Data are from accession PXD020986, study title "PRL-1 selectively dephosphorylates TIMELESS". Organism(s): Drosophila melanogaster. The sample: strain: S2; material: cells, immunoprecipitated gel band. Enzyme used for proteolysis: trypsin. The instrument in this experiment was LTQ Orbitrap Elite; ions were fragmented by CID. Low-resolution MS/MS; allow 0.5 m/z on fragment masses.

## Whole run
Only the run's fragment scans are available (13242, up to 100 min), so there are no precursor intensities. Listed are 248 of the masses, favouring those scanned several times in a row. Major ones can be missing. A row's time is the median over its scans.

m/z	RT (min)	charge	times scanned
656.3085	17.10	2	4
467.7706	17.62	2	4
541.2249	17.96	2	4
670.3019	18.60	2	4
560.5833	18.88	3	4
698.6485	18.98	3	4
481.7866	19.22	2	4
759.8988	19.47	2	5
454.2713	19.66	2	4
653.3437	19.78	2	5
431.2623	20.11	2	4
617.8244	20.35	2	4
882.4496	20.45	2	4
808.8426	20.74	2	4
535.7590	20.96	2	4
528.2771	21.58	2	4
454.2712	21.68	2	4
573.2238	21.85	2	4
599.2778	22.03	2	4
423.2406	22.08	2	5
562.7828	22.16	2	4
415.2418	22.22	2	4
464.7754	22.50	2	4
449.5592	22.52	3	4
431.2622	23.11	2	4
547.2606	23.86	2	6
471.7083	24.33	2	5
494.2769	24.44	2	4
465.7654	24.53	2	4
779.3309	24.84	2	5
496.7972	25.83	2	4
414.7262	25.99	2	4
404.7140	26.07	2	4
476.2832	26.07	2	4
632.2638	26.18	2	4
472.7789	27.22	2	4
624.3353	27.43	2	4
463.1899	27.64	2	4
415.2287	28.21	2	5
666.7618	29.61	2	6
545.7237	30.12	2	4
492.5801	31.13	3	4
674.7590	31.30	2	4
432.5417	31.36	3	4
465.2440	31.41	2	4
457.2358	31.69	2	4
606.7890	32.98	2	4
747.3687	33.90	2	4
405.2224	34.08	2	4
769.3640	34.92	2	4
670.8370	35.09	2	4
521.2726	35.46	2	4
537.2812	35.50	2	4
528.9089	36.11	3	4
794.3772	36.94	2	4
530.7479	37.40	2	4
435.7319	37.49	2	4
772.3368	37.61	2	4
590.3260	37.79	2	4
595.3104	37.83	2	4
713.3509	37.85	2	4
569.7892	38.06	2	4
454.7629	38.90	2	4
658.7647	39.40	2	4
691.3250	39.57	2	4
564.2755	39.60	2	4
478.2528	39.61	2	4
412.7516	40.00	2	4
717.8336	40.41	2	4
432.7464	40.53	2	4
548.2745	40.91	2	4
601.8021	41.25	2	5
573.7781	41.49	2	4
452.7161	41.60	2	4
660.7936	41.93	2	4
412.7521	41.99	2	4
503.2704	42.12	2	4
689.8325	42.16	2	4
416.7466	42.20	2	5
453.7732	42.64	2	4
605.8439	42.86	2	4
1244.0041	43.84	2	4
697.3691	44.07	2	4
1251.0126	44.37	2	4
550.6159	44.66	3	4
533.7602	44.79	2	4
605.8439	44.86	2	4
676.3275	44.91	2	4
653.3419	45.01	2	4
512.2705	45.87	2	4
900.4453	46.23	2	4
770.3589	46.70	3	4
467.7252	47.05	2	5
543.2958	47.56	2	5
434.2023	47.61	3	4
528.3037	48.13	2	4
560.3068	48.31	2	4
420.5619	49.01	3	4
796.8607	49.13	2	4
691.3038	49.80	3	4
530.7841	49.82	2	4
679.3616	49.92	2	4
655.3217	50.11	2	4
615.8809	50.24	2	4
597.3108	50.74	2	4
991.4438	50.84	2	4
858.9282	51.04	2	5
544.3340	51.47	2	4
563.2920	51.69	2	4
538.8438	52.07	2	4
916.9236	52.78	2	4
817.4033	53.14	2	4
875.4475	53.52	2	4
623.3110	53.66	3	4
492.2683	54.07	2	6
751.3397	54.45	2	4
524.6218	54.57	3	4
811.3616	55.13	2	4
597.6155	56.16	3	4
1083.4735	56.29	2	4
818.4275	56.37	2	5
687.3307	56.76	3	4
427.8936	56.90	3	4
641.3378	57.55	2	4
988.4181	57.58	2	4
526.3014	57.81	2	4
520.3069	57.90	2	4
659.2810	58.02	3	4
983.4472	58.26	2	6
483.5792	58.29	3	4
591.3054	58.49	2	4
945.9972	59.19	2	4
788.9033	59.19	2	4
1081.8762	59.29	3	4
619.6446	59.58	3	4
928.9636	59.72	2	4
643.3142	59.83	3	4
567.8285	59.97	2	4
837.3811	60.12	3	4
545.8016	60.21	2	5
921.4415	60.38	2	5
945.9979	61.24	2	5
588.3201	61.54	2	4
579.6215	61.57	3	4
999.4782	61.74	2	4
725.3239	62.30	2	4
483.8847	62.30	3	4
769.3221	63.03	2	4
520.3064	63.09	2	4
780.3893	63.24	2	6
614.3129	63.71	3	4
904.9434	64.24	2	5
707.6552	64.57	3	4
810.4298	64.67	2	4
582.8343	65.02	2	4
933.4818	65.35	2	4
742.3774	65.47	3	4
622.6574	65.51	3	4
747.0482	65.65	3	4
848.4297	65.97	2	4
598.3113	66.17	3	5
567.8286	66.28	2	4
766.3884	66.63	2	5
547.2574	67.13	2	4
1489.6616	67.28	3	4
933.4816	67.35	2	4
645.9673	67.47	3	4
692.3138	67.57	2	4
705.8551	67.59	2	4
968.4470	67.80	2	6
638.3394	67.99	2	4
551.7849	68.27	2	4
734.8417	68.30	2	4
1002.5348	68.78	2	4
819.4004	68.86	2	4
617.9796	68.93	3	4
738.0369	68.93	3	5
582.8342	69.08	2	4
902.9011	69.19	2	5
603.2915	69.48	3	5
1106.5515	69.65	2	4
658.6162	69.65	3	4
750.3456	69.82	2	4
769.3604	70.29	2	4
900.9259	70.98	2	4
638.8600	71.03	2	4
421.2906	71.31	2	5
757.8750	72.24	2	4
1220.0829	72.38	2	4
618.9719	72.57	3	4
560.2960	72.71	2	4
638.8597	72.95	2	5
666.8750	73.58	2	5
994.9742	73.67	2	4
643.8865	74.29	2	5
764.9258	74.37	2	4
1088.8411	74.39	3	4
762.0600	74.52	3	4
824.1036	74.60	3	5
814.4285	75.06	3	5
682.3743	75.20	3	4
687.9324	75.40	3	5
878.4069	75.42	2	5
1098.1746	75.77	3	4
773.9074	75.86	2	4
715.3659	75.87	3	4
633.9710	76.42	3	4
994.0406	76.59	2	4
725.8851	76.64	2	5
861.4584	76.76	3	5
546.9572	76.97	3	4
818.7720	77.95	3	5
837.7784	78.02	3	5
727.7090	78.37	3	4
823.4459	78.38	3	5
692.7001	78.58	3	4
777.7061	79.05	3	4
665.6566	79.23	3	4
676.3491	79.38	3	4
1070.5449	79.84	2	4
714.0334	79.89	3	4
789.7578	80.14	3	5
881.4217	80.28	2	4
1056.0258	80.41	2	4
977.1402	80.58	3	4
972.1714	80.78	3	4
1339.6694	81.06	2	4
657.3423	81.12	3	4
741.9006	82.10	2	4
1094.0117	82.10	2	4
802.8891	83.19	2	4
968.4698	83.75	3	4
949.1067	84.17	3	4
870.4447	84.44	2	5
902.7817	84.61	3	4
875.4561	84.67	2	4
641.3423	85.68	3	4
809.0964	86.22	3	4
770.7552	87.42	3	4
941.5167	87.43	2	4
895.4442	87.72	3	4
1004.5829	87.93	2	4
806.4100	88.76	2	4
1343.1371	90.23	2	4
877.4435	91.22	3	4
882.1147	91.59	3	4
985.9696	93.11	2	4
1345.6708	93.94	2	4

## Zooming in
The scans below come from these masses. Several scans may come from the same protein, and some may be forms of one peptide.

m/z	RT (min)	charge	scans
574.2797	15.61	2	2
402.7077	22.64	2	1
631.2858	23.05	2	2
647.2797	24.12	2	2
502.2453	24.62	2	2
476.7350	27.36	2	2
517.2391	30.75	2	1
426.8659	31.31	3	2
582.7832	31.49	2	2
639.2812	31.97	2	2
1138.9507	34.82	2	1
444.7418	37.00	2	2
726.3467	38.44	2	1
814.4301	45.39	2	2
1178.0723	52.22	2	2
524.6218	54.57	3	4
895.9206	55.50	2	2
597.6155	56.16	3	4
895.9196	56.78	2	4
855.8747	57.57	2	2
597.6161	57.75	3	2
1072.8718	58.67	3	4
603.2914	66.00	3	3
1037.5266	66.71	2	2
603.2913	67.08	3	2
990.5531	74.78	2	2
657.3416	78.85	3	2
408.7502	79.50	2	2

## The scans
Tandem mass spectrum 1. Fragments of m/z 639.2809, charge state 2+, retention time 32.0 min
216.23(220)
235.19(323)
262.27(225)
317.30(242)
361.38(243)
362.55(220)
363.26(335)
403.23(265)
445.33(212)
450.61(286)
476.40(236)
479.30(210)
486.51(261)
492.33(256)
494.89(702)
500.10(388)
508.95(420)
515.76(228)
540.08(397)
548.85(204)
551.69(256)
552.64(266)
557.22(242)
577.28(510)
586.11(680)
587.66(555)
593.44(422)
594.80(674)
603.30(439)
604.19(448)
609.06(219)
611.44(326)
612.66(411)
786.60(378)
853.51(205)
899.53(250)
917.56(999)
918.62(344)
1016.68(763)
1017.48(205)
Ion assignments: 262.27 [y3], 361.38 [y4], 492.33 [y5], 593.44 [y6], 786.60 [b7], 917.56 [b8], 1016.68 [b9], 508.95 [b9++], 548.85 [y11-H2O++], 403.23 [b3-NH3], 899.53 [b8-H2O], 918.62 [b8 13C], 1017.48 [b9 13C]
Match: YQQHGATMVGDA (99%)

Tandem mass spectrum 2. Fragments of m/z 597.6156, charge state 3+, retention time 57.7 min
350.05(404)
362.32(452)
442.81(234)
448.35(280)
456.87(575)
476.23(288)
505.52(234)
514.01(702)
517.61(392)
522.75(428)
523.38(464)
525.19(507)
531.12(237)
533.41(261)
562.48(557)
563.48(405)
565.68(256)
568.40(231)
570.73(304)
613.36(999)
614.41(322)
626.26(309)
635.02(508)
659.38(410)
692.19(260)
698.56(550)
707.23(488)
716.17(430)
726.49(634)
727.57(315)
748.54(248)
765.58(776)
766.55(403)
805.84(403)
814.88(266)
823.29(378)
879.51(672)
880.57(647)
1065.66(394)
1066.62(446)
Ion assignments: 523.38 [y4], 879.51 [y7], 1065.66 [y8], 533.41 [y8++], 362.32 [b3], 476.23 [b4], 613.36 [b5], 726.49 [b6], 456.87 [b7++], 514.01 [b8++], 570.73 [b9++], 635.02 [b10++], 692.19 [b11++], 823.29 [b13++], 765.58 [b12++ or y6], 614.41 [b5 13C], 727.57 [b6 13C]
Match: (pyro)-QLHNHIWNNQNFDK (99%)

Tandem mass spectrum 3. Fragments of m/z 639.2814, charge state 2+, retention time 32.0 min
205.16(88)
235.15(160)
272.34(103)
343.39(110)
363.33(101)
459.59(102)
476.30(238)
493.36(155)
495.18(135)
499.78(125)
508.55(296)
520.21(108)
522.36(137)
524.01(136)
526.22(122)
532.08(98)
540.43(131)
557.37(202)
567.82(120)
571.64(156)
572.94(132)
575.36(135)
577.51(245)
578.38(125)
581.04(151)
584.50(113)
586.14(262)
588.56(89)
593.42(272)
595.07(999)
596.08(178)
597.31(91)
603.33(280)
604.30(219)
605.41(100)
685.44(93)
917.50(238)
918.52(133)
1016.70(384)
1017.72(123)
The same precursor as scan 1 and at about the same time. Shared peaks include scan 1's b8, b9 and y6.
Ion assignments: 205.16 [y2], 593.42 [y6], 557.37 [b4], 685.44 [b6], 917.50 [b8], 1016.70 [b9], 595.07 [b11++], 575.36 [y6-H2O], 540.43 [b4-NH3], 343.39 [b6++ or y4-H2O], 918.52 [b8 13C], 1017.72 [b9 13C]
Match: YQQHGATMVGDA (99%)

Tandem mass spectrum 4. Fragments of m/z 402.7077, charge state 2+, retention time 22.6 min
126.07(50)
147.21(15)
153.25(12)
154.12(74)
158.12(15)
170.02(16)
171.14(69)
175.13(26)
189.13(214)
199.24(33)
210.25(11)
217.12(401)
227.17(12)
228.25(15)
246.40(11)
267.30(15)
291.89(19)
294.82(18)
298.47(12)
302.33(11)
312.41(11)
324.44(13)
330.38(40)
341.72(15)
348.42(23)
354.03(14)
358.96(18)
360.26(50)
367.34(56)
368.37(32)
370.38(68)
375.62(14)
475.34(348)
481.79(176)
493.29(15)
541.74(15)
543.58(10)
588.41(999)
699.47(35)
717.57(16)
Ion assignments: 360.26 [y3], 475.34 [y4], 588.41 [y5], 217.12 [b2], 330.38 [b3], 699.47 [y6-H2O], 199.24 [b2-H2O], 189.13 [a2]
Match: SEIDNVK (90%)

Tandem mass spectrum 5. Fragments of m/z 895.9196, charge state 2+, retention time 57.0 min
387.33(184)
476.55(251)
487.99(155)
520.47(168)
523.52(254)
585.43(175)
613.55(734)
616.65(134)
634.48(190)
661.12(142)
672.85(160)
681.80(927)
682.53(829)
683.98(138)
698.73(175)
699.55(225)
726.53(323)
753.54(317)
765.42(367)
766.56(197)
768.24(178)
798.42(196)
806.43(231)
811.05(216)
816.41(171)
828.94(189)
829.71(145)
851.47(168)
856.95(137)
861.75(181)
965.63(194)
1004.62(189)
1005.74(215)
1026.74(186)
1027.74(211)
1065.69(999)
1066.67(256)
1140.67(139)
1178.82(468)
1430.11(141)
Same neutral mass as scan 2, in a different charge state. Recurring here: that scan's b4, b5, b6, y4 and y8.
Ion assignments: 523.52 [y4], 1065.69 [y8], 1178.82 [y9], 476.55 [b4], 613.55 [b5], 726.53 [b6], 1026.74 [b8], 1140.67 [b9], 634.48 [y5-NH3], 585.43 [a5], 765.42 [y6 or b12++], 1066.67 [y8 13C]
Match: (pyro)-QLHNHIWNNQNFDK (99%)

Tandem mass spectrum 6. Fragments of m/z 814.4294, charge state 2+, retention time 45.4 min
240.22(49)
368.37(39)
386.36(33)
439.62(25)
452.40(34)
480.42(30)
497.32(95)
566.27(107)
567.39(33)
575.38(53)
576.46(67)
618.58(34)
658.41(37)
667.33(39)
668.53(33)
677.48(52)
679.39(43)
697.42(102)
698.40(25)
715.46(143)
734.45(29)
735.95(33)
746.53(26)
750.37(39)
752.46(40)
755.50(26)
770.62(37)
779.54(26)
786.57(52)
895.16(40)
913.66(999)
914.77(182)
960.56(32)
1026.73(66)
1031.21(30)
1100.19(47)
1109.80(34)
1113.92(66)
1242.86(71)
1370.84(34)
Ion assignments: 618.58 [y6], 913.66 [y9], 1026.73 [y10], 1113.92 [y11], 1242.86 [y12], 1370.84 [y13], 386.36 [b3], 715.46 [b6], 1109.80 [b10], 240.22 [b2-H2O], 368.37 [b3-H2O], 497.32 [b4-H2O], 697.42 [b6-H2O], 914.77 [y9 13C]
Match: EQQESLPPTVIASTK (99%)

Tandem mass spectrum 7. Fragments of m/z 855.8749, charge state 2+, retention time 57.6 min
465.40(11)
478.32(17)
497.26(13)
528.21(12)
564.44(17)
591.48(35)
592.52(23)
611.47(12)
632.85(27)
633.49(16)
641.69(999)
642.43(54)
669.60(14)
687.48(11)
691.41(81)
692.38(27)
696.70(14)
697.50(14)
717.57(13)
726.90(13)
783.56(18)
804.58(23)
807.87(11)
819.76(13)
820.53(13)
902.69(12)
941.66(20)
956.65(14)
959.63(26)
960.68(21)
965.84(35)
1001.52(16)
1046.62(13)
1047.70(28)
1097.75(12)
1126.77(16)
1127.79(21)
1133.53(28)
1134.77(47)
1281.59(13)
Ion assignments: no assignments
Match: unknown

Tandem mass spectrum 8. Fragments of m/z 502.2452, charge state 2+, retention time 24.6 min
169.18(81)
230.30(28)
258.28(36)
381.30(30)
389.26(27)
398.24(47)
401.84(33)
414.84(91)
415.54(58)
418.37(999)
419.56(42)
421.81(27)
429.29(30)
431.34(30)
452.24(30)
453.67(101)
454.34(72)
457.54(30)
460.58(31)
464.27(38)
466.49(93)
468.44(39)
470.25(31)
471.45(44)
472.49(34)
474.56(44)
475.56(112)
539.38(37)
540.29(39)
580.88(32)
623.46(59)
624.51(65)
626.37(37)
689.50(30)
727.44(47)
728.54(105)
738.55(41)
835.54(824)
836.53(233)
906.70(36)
Ion assignments: 738.55 [y6], 835.54 [y7], 418.37 [y7++], 906.70 [y8], 453.67 [y8++], 169.18 [b2], 836.53 [y7 13C]
Match: PAPDNQFSK (99%)

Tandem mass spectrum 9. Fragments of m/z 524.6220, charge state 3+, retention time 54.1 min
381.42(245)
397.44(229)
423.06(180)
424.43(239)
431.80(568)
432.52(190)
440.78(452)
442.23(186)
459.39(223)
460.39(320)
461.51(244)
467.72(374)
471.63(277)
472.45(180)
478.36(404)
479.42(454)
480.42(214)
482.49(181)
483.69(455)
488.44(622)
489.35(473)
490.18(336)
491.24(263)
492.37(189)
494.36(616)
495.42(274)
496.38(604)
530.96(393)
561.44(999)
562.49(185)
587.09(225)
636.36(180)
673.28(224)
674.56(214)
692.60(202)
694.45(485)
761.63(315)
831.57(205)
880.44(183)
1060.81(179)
Ion assignments: 761.63 [y6], 381.42 [y6++], 431.80 [y7++], 397.44 [b7-H2O++]
Match: RPIDLDTFPTQLR (35%)

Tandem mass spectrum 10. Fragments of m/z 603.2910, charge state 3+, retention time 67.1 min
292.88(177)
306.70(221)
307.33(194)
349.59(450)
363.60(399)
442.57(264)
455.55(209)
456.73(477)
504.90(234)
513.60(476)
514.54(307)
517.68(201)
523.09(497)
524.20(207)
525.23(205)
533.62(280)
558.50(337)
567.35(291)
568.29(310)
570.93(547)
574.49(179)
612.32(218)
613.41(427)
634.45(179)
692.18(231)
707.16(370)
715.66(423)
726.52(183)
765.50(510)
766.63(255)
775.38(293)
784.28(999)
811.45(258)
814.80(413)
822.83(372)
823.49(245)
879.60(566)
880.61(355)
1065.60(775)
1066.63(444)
Relative to scan 2, this peptide measures about 17.03 Da heavier. The peaks in common include that scan's y7, y8 and y8++.
Ion assignments: 765.50 [y6], 879.60 [y7], 1065.60 [y8], 533.62 [y8++], 715.66 [y11++], 784.28 [y12++], 612.32 [b5-H2O], 726.52 [b6-NH3], 634.45 [b10-H2O++ or y5-NH3], 766.63 [y6 13C], 880.61 [y7 13C], 1066.63 [y8 13C]
Match: QLHNHIWNNQNFDK (85%)

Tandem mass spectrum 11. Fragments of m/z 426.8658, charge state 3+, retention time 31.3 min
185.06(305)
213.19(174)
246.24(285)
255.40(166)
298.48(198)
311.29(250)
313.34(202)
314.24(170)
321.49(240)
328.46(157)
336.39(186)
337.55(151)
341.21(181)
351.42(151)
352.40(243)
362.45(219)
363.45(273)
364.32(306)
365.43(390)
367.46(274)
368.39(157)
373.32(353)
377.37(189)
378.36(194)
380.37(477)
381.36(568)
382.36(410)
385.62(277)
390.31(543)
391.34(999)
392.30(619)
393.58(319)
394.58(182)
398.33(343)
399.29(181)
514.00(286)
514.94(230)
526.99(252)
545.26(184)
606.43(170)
Ion assignments: no assignments
Match: none found

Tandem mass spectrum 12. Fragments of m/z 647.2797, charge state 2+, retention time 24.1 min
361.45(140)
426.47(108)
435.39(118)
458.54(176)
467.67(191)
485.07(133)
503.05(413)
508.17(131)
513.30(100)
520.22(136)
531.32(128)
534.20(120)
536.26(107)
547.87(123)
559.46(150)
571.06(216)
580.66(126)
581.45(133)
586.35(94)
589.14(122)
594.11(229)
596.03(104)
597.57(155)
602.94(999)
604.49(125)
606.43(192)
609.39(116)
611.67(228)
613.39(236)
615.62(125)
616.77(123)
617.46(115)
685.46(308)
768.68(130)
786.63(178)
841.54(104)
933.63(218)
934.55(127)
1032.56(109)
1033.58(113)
Relative to scan 3, the neutral mass is about 16.00 Da heavier. Shared peaks include that scan's b6. Moved by the same mass, divided by the ion's charge: scan 3's b8 to 933.63, b9 to 1032.56, b11++ to 602.94, y6 to 609.39.
Ion assignments: 361.45 [y4], 609.39 [y6], 685.46 [b6], 786.63 [b7], 933.63 [b8], 1032.56 [b9], 602.94 [b11++], 597.57 [b5-NH3], 768.68 [b7-H2O], 934.55 [b8 13C]
Match: YQQHGATM(ox)VGDA (90%)

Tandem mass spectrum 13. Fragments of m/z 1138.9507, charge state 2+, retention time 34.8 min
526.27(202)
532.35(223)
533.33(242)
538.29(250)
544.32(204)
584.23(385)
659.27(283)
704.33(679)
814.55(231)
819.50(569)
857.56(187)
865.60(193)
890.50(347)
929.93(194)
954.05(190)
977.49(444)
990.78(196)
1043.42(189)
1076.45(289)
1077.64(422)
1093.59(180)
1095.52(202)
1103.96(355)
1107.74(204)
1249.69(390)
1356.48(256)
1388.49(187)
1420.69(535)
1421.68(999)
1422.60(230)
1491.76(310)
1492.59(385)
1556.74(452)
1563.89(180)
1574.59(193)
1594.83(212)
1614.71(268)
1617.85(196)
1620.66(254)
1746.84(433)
Ion assignments: 532.35 [y5], 704.33 [y7], 819.50 [y8], 890.50 [y9], 1076.45 [y10], 1420.69 [y14], 1491.76 [y15], 954.05 [y20++], 857.56 [b10], 526.27 [b6-NH3], 1556.74 [b17-NH3]
Match: AANNTADGAAGDGDWADGN(deam)GNADR (75%); or AANNTADGAAGDGDWADGNGN(deam)ADR (15%)

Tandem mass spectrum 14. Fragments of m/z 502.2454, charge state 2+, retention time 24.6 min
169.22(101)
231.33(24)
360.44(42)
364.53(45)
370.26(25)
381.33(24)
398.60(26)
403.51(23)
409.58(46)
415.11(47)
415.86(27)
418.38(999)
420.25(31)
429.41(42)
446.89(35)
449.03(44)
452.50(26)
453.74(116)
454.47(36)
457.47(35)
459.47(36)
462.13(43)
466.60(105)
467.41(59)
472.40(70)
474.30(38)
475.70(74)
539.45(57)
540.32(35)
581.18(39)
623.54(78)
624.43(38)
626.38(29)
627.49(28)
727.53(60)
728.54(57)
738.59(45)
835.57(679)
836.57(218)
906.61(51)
Same precursor as scan 8 and at about the same time. The peaks in common include that scan's b2, y6, y7, y7++, y8 and y8++.
Ion assignments: 738.59 [y6], 835.57 [y7], 418.38 [y7++], 906.61 [y8], 453.74 [y8++], 169.22 [b2], 836.57 [y7 13C]
Match: PAPDNQFSK (98%)

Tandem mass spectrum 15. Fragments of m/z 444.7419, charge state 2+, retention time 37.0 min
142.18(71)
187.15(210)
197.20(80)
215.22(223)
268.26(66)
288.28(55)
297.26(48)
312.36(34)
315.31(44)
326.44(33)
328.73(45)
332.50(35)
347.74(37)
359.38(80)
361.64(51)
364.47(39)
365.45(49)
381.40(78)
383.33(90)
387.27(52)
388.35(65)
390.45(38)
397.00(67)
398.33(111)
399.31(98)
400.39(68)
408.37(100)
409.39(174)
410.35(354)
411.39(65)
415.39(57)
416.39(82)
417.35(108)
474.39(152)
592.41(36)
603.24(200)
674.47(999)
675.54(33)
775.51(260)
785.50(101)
Ion assignments: 288.28 [y2], 359.38 [y3], 474.39 [y4], 674.47 [y6], 775.51 [y7], 388.35 [y7++], 215.22 [b2], 415.39 [b4], 197.20 [b2-H2O], 268.26 [b3-H2O], 187.15 [a2], 675.54 [y6 13C]
Match: ITAEDALR (99%)

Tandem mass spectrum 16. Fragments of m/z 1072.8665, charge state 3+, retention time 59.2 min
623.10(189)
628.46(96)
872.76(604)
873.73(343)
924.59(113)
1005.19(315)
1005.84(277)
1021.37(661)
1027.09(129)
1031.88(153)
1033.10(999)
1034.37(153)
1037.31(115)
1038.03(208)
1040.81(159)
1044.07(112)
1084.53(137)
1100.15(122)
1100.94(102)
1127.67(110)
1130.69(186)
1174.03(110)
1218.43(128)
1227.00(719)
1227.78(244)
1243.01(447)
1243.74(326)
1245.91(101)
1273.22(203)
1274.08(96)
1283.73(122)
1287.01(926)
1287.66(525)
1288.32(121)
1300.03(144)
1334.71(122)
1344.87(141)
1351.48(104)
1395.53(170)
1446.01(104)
Ion assignments: no assignments
Match: no peptide assigned

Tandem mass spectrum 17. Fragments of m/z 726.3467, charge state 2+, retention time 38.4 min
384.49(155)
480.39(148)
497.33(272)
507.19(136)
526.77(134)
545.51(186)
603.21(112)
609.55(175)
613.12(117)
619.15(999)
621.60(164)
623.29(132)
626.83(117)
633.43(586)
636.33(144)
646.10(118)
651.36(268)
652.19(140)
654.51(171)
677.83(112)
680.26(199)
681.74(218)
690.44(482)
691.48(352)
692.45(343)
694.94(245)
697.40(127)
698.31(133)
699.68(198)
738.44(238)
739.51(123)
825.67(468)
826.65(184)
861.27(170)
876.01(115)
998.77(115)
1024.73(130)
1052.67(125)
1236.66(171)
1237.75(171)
Ion assignments: 507.19 [y4], 651.36 [y6], 738.44 [y7], 825.67 [y8], 1052.67 [y11], 526.77 [y11++], 1236.66 [y13], 619.15 [y13++], 633.43 [y6-H2O], 497.33 [b6-NH3], 697.40 [b8-NH3], 652.19 [y6 13C], 739.51 [y7 13C], 826.65 [y8 13C]
Match: QSPSGGLSSGSNAFR (90%)

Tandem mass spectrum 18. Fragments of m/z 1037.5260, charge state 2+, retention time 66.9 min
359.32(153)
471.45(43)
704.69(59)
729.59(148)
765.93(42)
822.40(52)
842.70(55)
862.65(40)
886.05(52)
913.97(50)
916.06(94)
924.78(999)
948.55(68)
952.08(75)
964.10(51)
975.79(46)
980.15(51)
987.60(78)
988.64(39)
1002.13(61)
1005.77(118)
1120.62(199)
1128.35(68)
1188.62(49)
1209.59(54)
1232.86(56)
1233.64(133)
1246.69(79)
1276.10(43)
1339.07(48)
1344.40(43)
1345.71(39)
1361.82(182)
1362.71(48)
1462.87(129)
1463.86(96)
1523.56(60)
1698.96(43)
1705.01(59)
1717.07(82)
Ion assignments: 359.32 [y3], 729.59 [y6], 842.70 [y7], 1005.77 [y8], 1120.62 [y9], 1233.64 [y10], 1361.82 [y11], 1462.87 [y12], 1705.01 [y14], 1002.13 [y17++], 1232.86 [b11], 1345.71 [b12], 987.60 [y8-H2O], 1698.96 [b15-NH3], 471.45 [a5], 1362.71 [y11 13C], 1463.86 [y12 13C]
Match: APNSELTQLDYIEQLPSR (99%)

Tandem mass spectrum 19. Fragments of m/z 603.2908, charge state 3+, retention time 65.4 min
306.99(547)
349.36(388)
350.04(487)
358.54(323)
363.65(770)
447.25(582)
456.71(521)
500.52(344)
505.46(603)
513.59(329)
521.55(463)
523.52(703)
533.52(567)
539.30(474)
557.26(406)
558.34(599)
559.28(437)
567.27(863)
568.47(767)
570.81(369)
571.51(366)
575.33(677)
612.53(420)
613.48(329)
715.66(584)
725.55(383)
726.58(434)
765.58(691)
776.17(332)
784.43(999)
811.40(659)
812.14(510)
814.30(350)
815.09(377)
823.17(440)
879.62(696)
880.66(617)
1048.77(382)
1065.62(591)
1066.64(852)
Same precursor as scan 10, but 2 min earlier. Recurring here: scan 10's y6, y7, y8, y8++ and y11++.
Ion assignments: 523.52 [y4], 765.58 [y6], 879.62 [y7], 1065.62 [y8], 533.52 [y8++], 715.66 [y11++]
Match: QLHNHIWNNQNFDK (90%)

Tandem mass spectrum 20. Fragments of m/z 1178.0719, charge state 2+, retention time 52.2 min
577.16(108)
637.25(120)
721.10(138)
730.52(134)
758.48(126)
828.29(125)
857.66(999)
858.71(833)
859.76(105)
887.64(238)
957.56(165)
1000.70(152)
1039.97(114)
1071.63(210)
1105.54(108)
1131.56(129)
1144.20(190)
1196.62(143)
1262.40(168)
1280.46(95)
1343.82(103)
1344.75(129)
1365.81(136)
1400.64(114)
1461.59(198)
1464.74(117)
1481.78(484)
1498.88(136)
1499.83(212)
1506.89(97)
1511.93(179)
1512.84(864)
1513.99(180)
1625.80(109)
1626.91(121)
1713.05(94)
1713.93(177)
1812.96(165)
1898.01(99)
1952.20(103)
Ion assignments: 857.66 [y8], 1071.63 [y10], 1343.82 [y13], 1511.93 [y15], 1713.05 [y17], 730.52 [b7], 1498.88 [b15], 1196.62 [b12-NH3], 1481.78 [b15-NH3]
Match: QNDSVVSNPASNADVPDSVAQLK (90%)

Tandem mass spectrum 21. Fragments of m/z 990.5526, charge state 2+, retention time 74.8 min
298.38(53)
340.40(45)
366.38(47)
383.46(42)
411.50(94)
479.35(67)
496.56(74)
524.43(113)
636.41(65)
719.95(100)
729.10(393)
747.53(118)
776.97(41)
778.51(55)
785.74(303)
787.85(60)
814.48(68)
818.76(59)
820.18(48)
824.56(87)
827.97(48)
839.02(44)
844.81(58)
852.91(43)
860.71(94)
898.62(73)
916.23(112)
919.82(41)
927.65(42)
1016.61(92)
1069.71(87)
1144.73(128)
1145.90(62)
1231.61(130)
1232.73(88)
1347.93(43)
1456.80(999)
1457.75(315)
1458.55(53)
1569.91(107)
Ion assignments: 747.53 [y6], 860.71 [y7], 1016.61 [y9], 1144.73 [y11], 1231.61 [y12], 1456.80 [y15], 729.10 [y15++], 1569.91 [y16], 785.74 [y16++], 898.62 [y18++], 298.38 [b3], 411.50 [b4], 524.43 [b5], 1347.93 [b15], 1069.71 [y10-H2O], 719.95 [y15-H2O++], 818.76 [b9-H2O], 383.46 [a4], 496.56 [a5], 1145.90 [y11 13C], 1232.73 [y12 13C], 1457.75 [y15 13C]
Match: LALLLPGASGAGVINEDLEK (99%)

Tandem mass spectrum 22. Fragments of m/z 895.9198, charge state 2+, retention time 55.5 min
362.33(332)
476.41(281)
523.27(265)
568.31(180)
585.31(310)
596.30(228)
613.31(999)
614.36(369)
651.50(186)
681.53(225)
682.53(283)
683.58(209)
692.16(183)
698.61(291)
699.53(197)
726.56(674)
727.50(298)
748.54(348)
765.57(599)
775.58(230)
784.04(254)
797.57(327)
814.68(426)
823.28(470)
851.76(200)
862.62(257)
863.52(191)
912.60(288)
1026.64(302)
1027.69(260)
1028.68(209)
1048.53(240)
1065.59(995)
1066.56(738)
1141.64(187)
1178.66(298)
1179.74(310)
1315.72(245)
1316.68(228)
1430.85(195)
Same neutral mass as scan 2, at another charge, but 2 min earlier. Recurring here: that scan's b3, b4, b5, b6, b11++, b13++, y4 and y8.
Ion assignments: 523.27 [y4], 651.50 [y5], 765.57 [y6], 1065.59 [y8], 1178.66 [y9], 1315.72 [y10], 784.04 [y12++], 362.33 [b3], 476.41 [b4], 613.31 [b5], 726.56 [b6], 912.60 [b7], 1026.64 [b8], 692.16 [b11++], 823.28 [b13++], 1048.53 [y8-NH3], 596.30 [b5-NH3], 614.36 [b5 13C], 727.50 [b6 13C], 1066.56 [y8 13C], 1316.68 [y10 13C]
Match: (pyro)-QLHNHIWNNQNFDK (99%)

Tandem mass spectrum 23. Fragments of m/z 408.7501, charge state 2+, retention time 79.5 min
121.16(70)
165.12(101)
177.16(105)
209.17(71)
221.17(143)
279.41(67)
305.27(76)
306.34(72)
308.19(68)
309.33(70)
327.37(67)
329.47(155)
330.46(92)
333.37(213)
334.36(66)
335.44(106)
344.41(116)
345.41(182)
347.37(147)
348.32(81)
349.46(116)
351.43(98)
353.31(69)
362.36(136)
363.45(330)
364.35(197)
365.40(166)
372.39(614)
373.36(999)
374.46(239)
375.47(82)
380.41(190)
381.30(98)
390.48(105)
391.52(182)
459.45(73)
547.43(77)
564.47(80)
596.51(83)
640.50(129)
Ion assignments: no assignments
Match: no reliable match

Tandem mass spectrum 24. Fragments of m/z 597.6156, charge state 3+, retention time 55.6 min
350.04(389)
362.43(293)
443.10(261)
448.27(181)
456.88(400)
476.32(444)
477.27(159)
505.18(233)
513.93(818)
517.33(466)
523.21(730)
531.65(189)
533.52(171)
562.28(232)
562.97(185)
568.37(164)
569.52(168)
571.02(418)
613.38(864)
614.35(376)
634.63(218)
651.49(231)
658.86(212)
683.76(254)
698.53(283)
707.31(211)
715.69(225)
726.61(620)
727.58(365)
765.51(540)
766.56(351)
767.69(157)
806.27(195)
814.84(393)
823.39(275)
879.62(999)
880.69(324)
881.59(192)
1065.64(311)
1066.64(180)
Same precursor as scan 2, but 2 min earlier. Recurring here: that scan's b5, b6, b7++, b8++, b9++, y7, y8 and y8++.
Ion assignments: 651.49 [y5], 765.51 [y6], 879.62 [y7], 1065.64 [y8], 533.52 [y8++], 715.69 [y11++], 362.43 [b3], 476.32 [b4], 613.38 [b5], 726.61 [b6], 456.88 [b7++], 513.93 [b8++], 571.02 [b9++], 698.53 [a6], 523.21 [y4 or y12+++], 477.27 [b4 13C], 614.35 [b5 13C], 727.58 [b6 13C], 880.69 [y7 13C], 1066.64 [y8 13C]
Match: (pyro)-QLHNHIWNNQNFDK (99%)

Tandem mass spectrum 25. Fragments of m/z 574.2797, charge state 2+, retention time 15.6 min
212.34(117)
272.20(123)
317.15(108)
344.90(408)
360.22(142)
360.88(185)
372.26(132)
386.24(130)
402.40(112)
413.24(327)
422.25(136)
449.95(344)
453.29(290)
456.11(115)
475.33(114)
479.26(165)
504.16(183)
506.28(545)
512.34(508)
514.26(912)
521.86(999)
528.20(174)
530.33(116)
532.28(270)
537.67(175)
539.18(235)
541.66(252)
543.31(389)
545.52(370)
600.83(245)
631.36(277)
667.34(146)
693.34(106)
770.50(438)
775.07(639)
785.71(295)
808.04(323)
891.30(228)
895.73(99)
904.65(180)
Ion assignments: no assignments
Match: unidentified

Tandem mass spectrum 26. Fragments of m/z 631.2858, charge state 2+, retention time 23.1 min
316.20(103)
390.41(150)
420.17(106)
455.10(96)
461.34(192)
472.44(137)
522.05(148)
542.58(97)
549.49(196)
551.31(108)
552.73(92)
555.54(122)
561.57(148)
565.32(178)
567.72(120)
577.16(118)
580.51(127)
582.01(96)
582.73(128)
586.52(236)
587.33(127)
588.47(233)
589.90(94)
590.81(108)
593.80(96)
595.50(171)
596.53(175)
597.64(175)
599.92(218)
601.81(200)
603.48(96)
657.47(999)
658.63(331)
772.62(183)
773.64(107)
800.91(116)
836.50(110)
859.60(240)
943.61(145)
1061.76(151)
Ion assignments: 390.41 [y4], 461.34 [y5], 657.47 [y7], 772.62 [y8], 859.60 [y9], 1061.76 [y11], 316.20 [b3], 943.61 [b10], 472.44 [b5-H2O], 658.63 [y7 13C], 773.64 [y8 13C]
Match: AEDSSDPVAAGSR (99%)

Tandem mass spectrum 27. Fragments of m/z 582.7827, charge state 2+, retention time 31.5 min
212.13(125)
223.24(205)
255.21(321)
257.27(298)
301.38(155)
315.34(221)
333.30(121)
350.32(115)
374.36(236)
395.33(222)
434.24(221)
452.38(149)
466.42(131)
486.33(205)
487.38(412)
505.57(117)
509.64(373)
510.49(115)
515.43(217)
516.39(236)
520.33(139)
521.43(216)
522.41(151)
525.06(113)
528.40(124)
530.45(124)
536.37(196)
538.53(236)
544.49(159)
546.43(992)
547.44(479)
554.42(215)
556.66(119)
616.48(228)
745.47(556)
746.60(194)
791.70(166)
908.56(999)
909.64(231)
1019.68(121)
Ion assignments: no assignments
Match: no peptide assigned

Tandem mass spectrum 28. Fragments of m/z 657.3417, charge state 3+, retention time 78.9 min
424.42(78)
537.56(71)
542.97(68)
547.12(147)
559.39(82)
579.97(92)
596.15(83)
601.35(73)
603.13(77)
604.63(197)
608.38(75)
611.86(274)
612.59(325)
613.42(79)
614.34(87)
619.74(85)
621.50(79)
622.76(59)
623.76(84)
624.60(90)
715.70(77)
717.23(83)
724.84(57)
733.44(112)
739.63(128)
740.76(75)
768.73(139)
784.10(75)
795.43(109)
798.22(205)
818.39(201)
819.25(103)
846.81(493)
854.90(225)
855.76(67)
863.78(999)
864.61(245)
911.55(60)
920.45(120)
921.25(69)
Ion assignments: no assignments
Match: unidentified

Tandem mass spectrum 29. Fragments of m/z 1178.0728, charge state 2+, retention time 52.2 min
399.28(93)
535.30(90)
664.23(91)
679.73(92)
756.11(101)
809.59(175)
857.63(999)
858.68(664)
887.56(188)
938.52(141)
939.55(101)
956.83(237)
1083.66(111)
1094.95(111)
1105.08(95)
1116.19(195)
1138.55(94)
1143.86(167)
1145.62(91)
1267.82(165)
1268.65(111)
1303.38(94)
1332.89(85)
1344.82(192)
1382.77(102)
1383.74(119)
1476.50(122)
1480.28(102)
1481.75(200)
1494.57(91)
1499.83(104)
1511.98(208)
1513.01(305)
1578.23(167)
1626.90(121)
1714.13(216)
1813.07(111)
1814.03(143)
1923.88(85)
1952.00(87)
Ion assignments: 857.63 [y8], 956.83 [y9], 1511.98 [y15], 1267.82 [b13-NH3], 1382.77 [b14-NH3], 1481.75 [b15-NH3], 858.68 [y8 13C], 1268.65 [b13-NH3 13C]
Match: QNDSVVSNPASNADVPDSVAQLK (60%)

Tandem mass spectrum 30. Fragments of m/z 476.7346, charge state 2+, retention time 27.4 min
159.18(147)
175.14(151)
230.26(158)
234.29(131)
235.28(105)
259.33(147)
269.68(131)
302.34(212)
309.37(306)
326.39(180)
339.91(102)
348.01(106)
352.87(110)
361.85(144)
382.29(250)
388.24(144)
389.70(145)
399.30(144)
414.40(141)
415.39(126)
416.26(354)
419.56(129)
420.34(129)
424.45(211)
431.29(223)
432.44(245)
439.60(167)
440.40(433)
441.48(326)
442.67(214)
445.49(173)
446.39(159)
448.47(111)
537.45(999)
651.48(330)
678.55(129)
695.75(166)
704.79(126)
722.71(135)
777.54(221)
Ion assignments: 175.14 [y1], 440.40 [y4], 537.45 [y5], 651.48 [y6], 302.34 [b2], 416.26 [b3], 399.30 [b3-NH3], 388.24 [a3], 326.39 [y6++ or y3-NH3]
Match: WDNPPPAR (90%)

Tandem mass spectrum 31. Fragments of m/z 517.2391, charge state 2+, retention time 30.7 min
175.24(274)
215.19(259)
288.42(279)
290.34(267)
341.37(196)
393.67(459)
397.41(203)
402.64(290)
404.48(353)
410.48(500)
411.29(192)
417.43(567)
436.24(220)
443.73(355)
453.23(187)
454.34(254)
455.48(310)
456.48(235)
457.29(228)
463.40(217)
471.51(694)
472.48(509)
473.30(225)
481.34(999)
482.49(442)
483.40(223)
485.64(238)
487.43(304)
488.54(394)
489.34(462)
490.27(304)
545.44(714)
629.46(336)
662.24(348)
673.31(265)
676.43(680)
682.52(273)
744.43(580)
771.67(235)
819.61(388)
Ion assignments: 175.24 [y1], 288.42 [y2], 417.43 [y3], 545.44 [y4], 676.43 [y5], 489.34 [b4], 341.37 [b3-NH3]
Match: DNQMQELR (99%)

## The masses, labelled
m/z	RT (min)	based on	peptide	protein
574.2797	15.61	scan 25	not assigned	-
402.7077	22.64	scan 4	SEIDNVK	KRT1 of Homo sapiens (or a close relative), a contaminant
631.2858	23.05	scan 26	AEDSSDPVAAGSR	Cdk12
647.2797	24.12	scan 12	YQQHGATM(ox)VGDA	Cdk12
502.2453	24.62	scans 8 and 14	PAPDNQFSK	Cdk12
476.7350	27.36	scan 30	WDNPPPAR	Srrm1
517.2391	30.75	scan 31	DNQMQELR	Atx2
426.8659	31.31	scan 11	not assigned	-
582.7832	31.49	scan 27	not assigned	-
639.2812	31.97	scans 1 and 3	YQQHGATMVGDA	Cdk12
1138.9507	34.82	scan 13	AANNTADGAAGDGDWADGN(deam)GNADR (site uncertain)	lig
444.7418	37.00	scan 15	ITAEDALR	Cdk12
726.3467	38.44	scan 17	QSPSGGLSSGSNAFR	Cdk12
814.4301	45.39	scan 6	EQQESLPPTVIASTK	Cdk12
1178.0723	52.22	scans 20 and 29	QNDSVVSNPASNADVPDSVAQLK	Cdk12
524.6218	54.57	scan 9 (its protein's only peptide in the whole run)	RPIDLDTFPTQLR (only a guess)	ms(3)76Cc, if the peptide is right (rests on one peptide)
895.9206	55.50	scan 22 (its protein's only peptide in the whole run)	(pyro)-QLHNHIWNNQNFDK	timeless (rests on one peptide)
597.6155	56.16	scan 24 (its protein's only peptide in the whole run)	(pyro)-QLHNHIWNNQNFDK	timeless (rests on one peptide)
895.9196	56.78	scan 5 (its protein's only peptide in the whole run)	(pyro)-QLHNHIWNNQNFDK	timeless (rests on one peptide)
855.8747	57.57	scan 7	not assigned	-
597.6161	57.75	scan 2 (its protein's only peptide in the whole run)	(pyro)-QLHNHIWNNQNFDK	timeless (rests on one peptide)
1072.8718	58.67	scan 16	not assigned	-
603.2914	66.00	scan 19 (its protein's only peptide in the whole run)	QLHNHIWNNQNFDK	timeless (rests on one peptide)
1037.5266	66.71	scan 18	APNSELTQLDYIEQLPSR	Ubr1
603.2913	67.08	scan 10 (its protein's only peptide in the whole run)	QLHNHIWNNQNFDK	timeless (rests on one peptide)
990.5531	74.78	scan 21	LALLLPGASGAGVINEDLEK	Srrm1
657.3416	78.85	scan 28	not assigned	-
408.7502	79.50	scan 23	not assigned	-

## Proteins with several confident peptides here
- Scans 1, 3, 6, 8, 12, 14, 15, 17, 20 and 26: 7 peptides of Cyclin-dependent kinase 12 (Cdk12, Q9VP22). These scans cover residues 46-54, 74-86, 419-433, 646-668, 1087-1094 and 1131-1157 of its 1157 residues. Scan 29 may belong here too.
- Scans 21 and 30: 2 peptides of Serine/arginine repetitive matrix protein 1 (Srrm1, Q9VU43). These scans cover residues 555-562 and 921-940 of its 954 residues.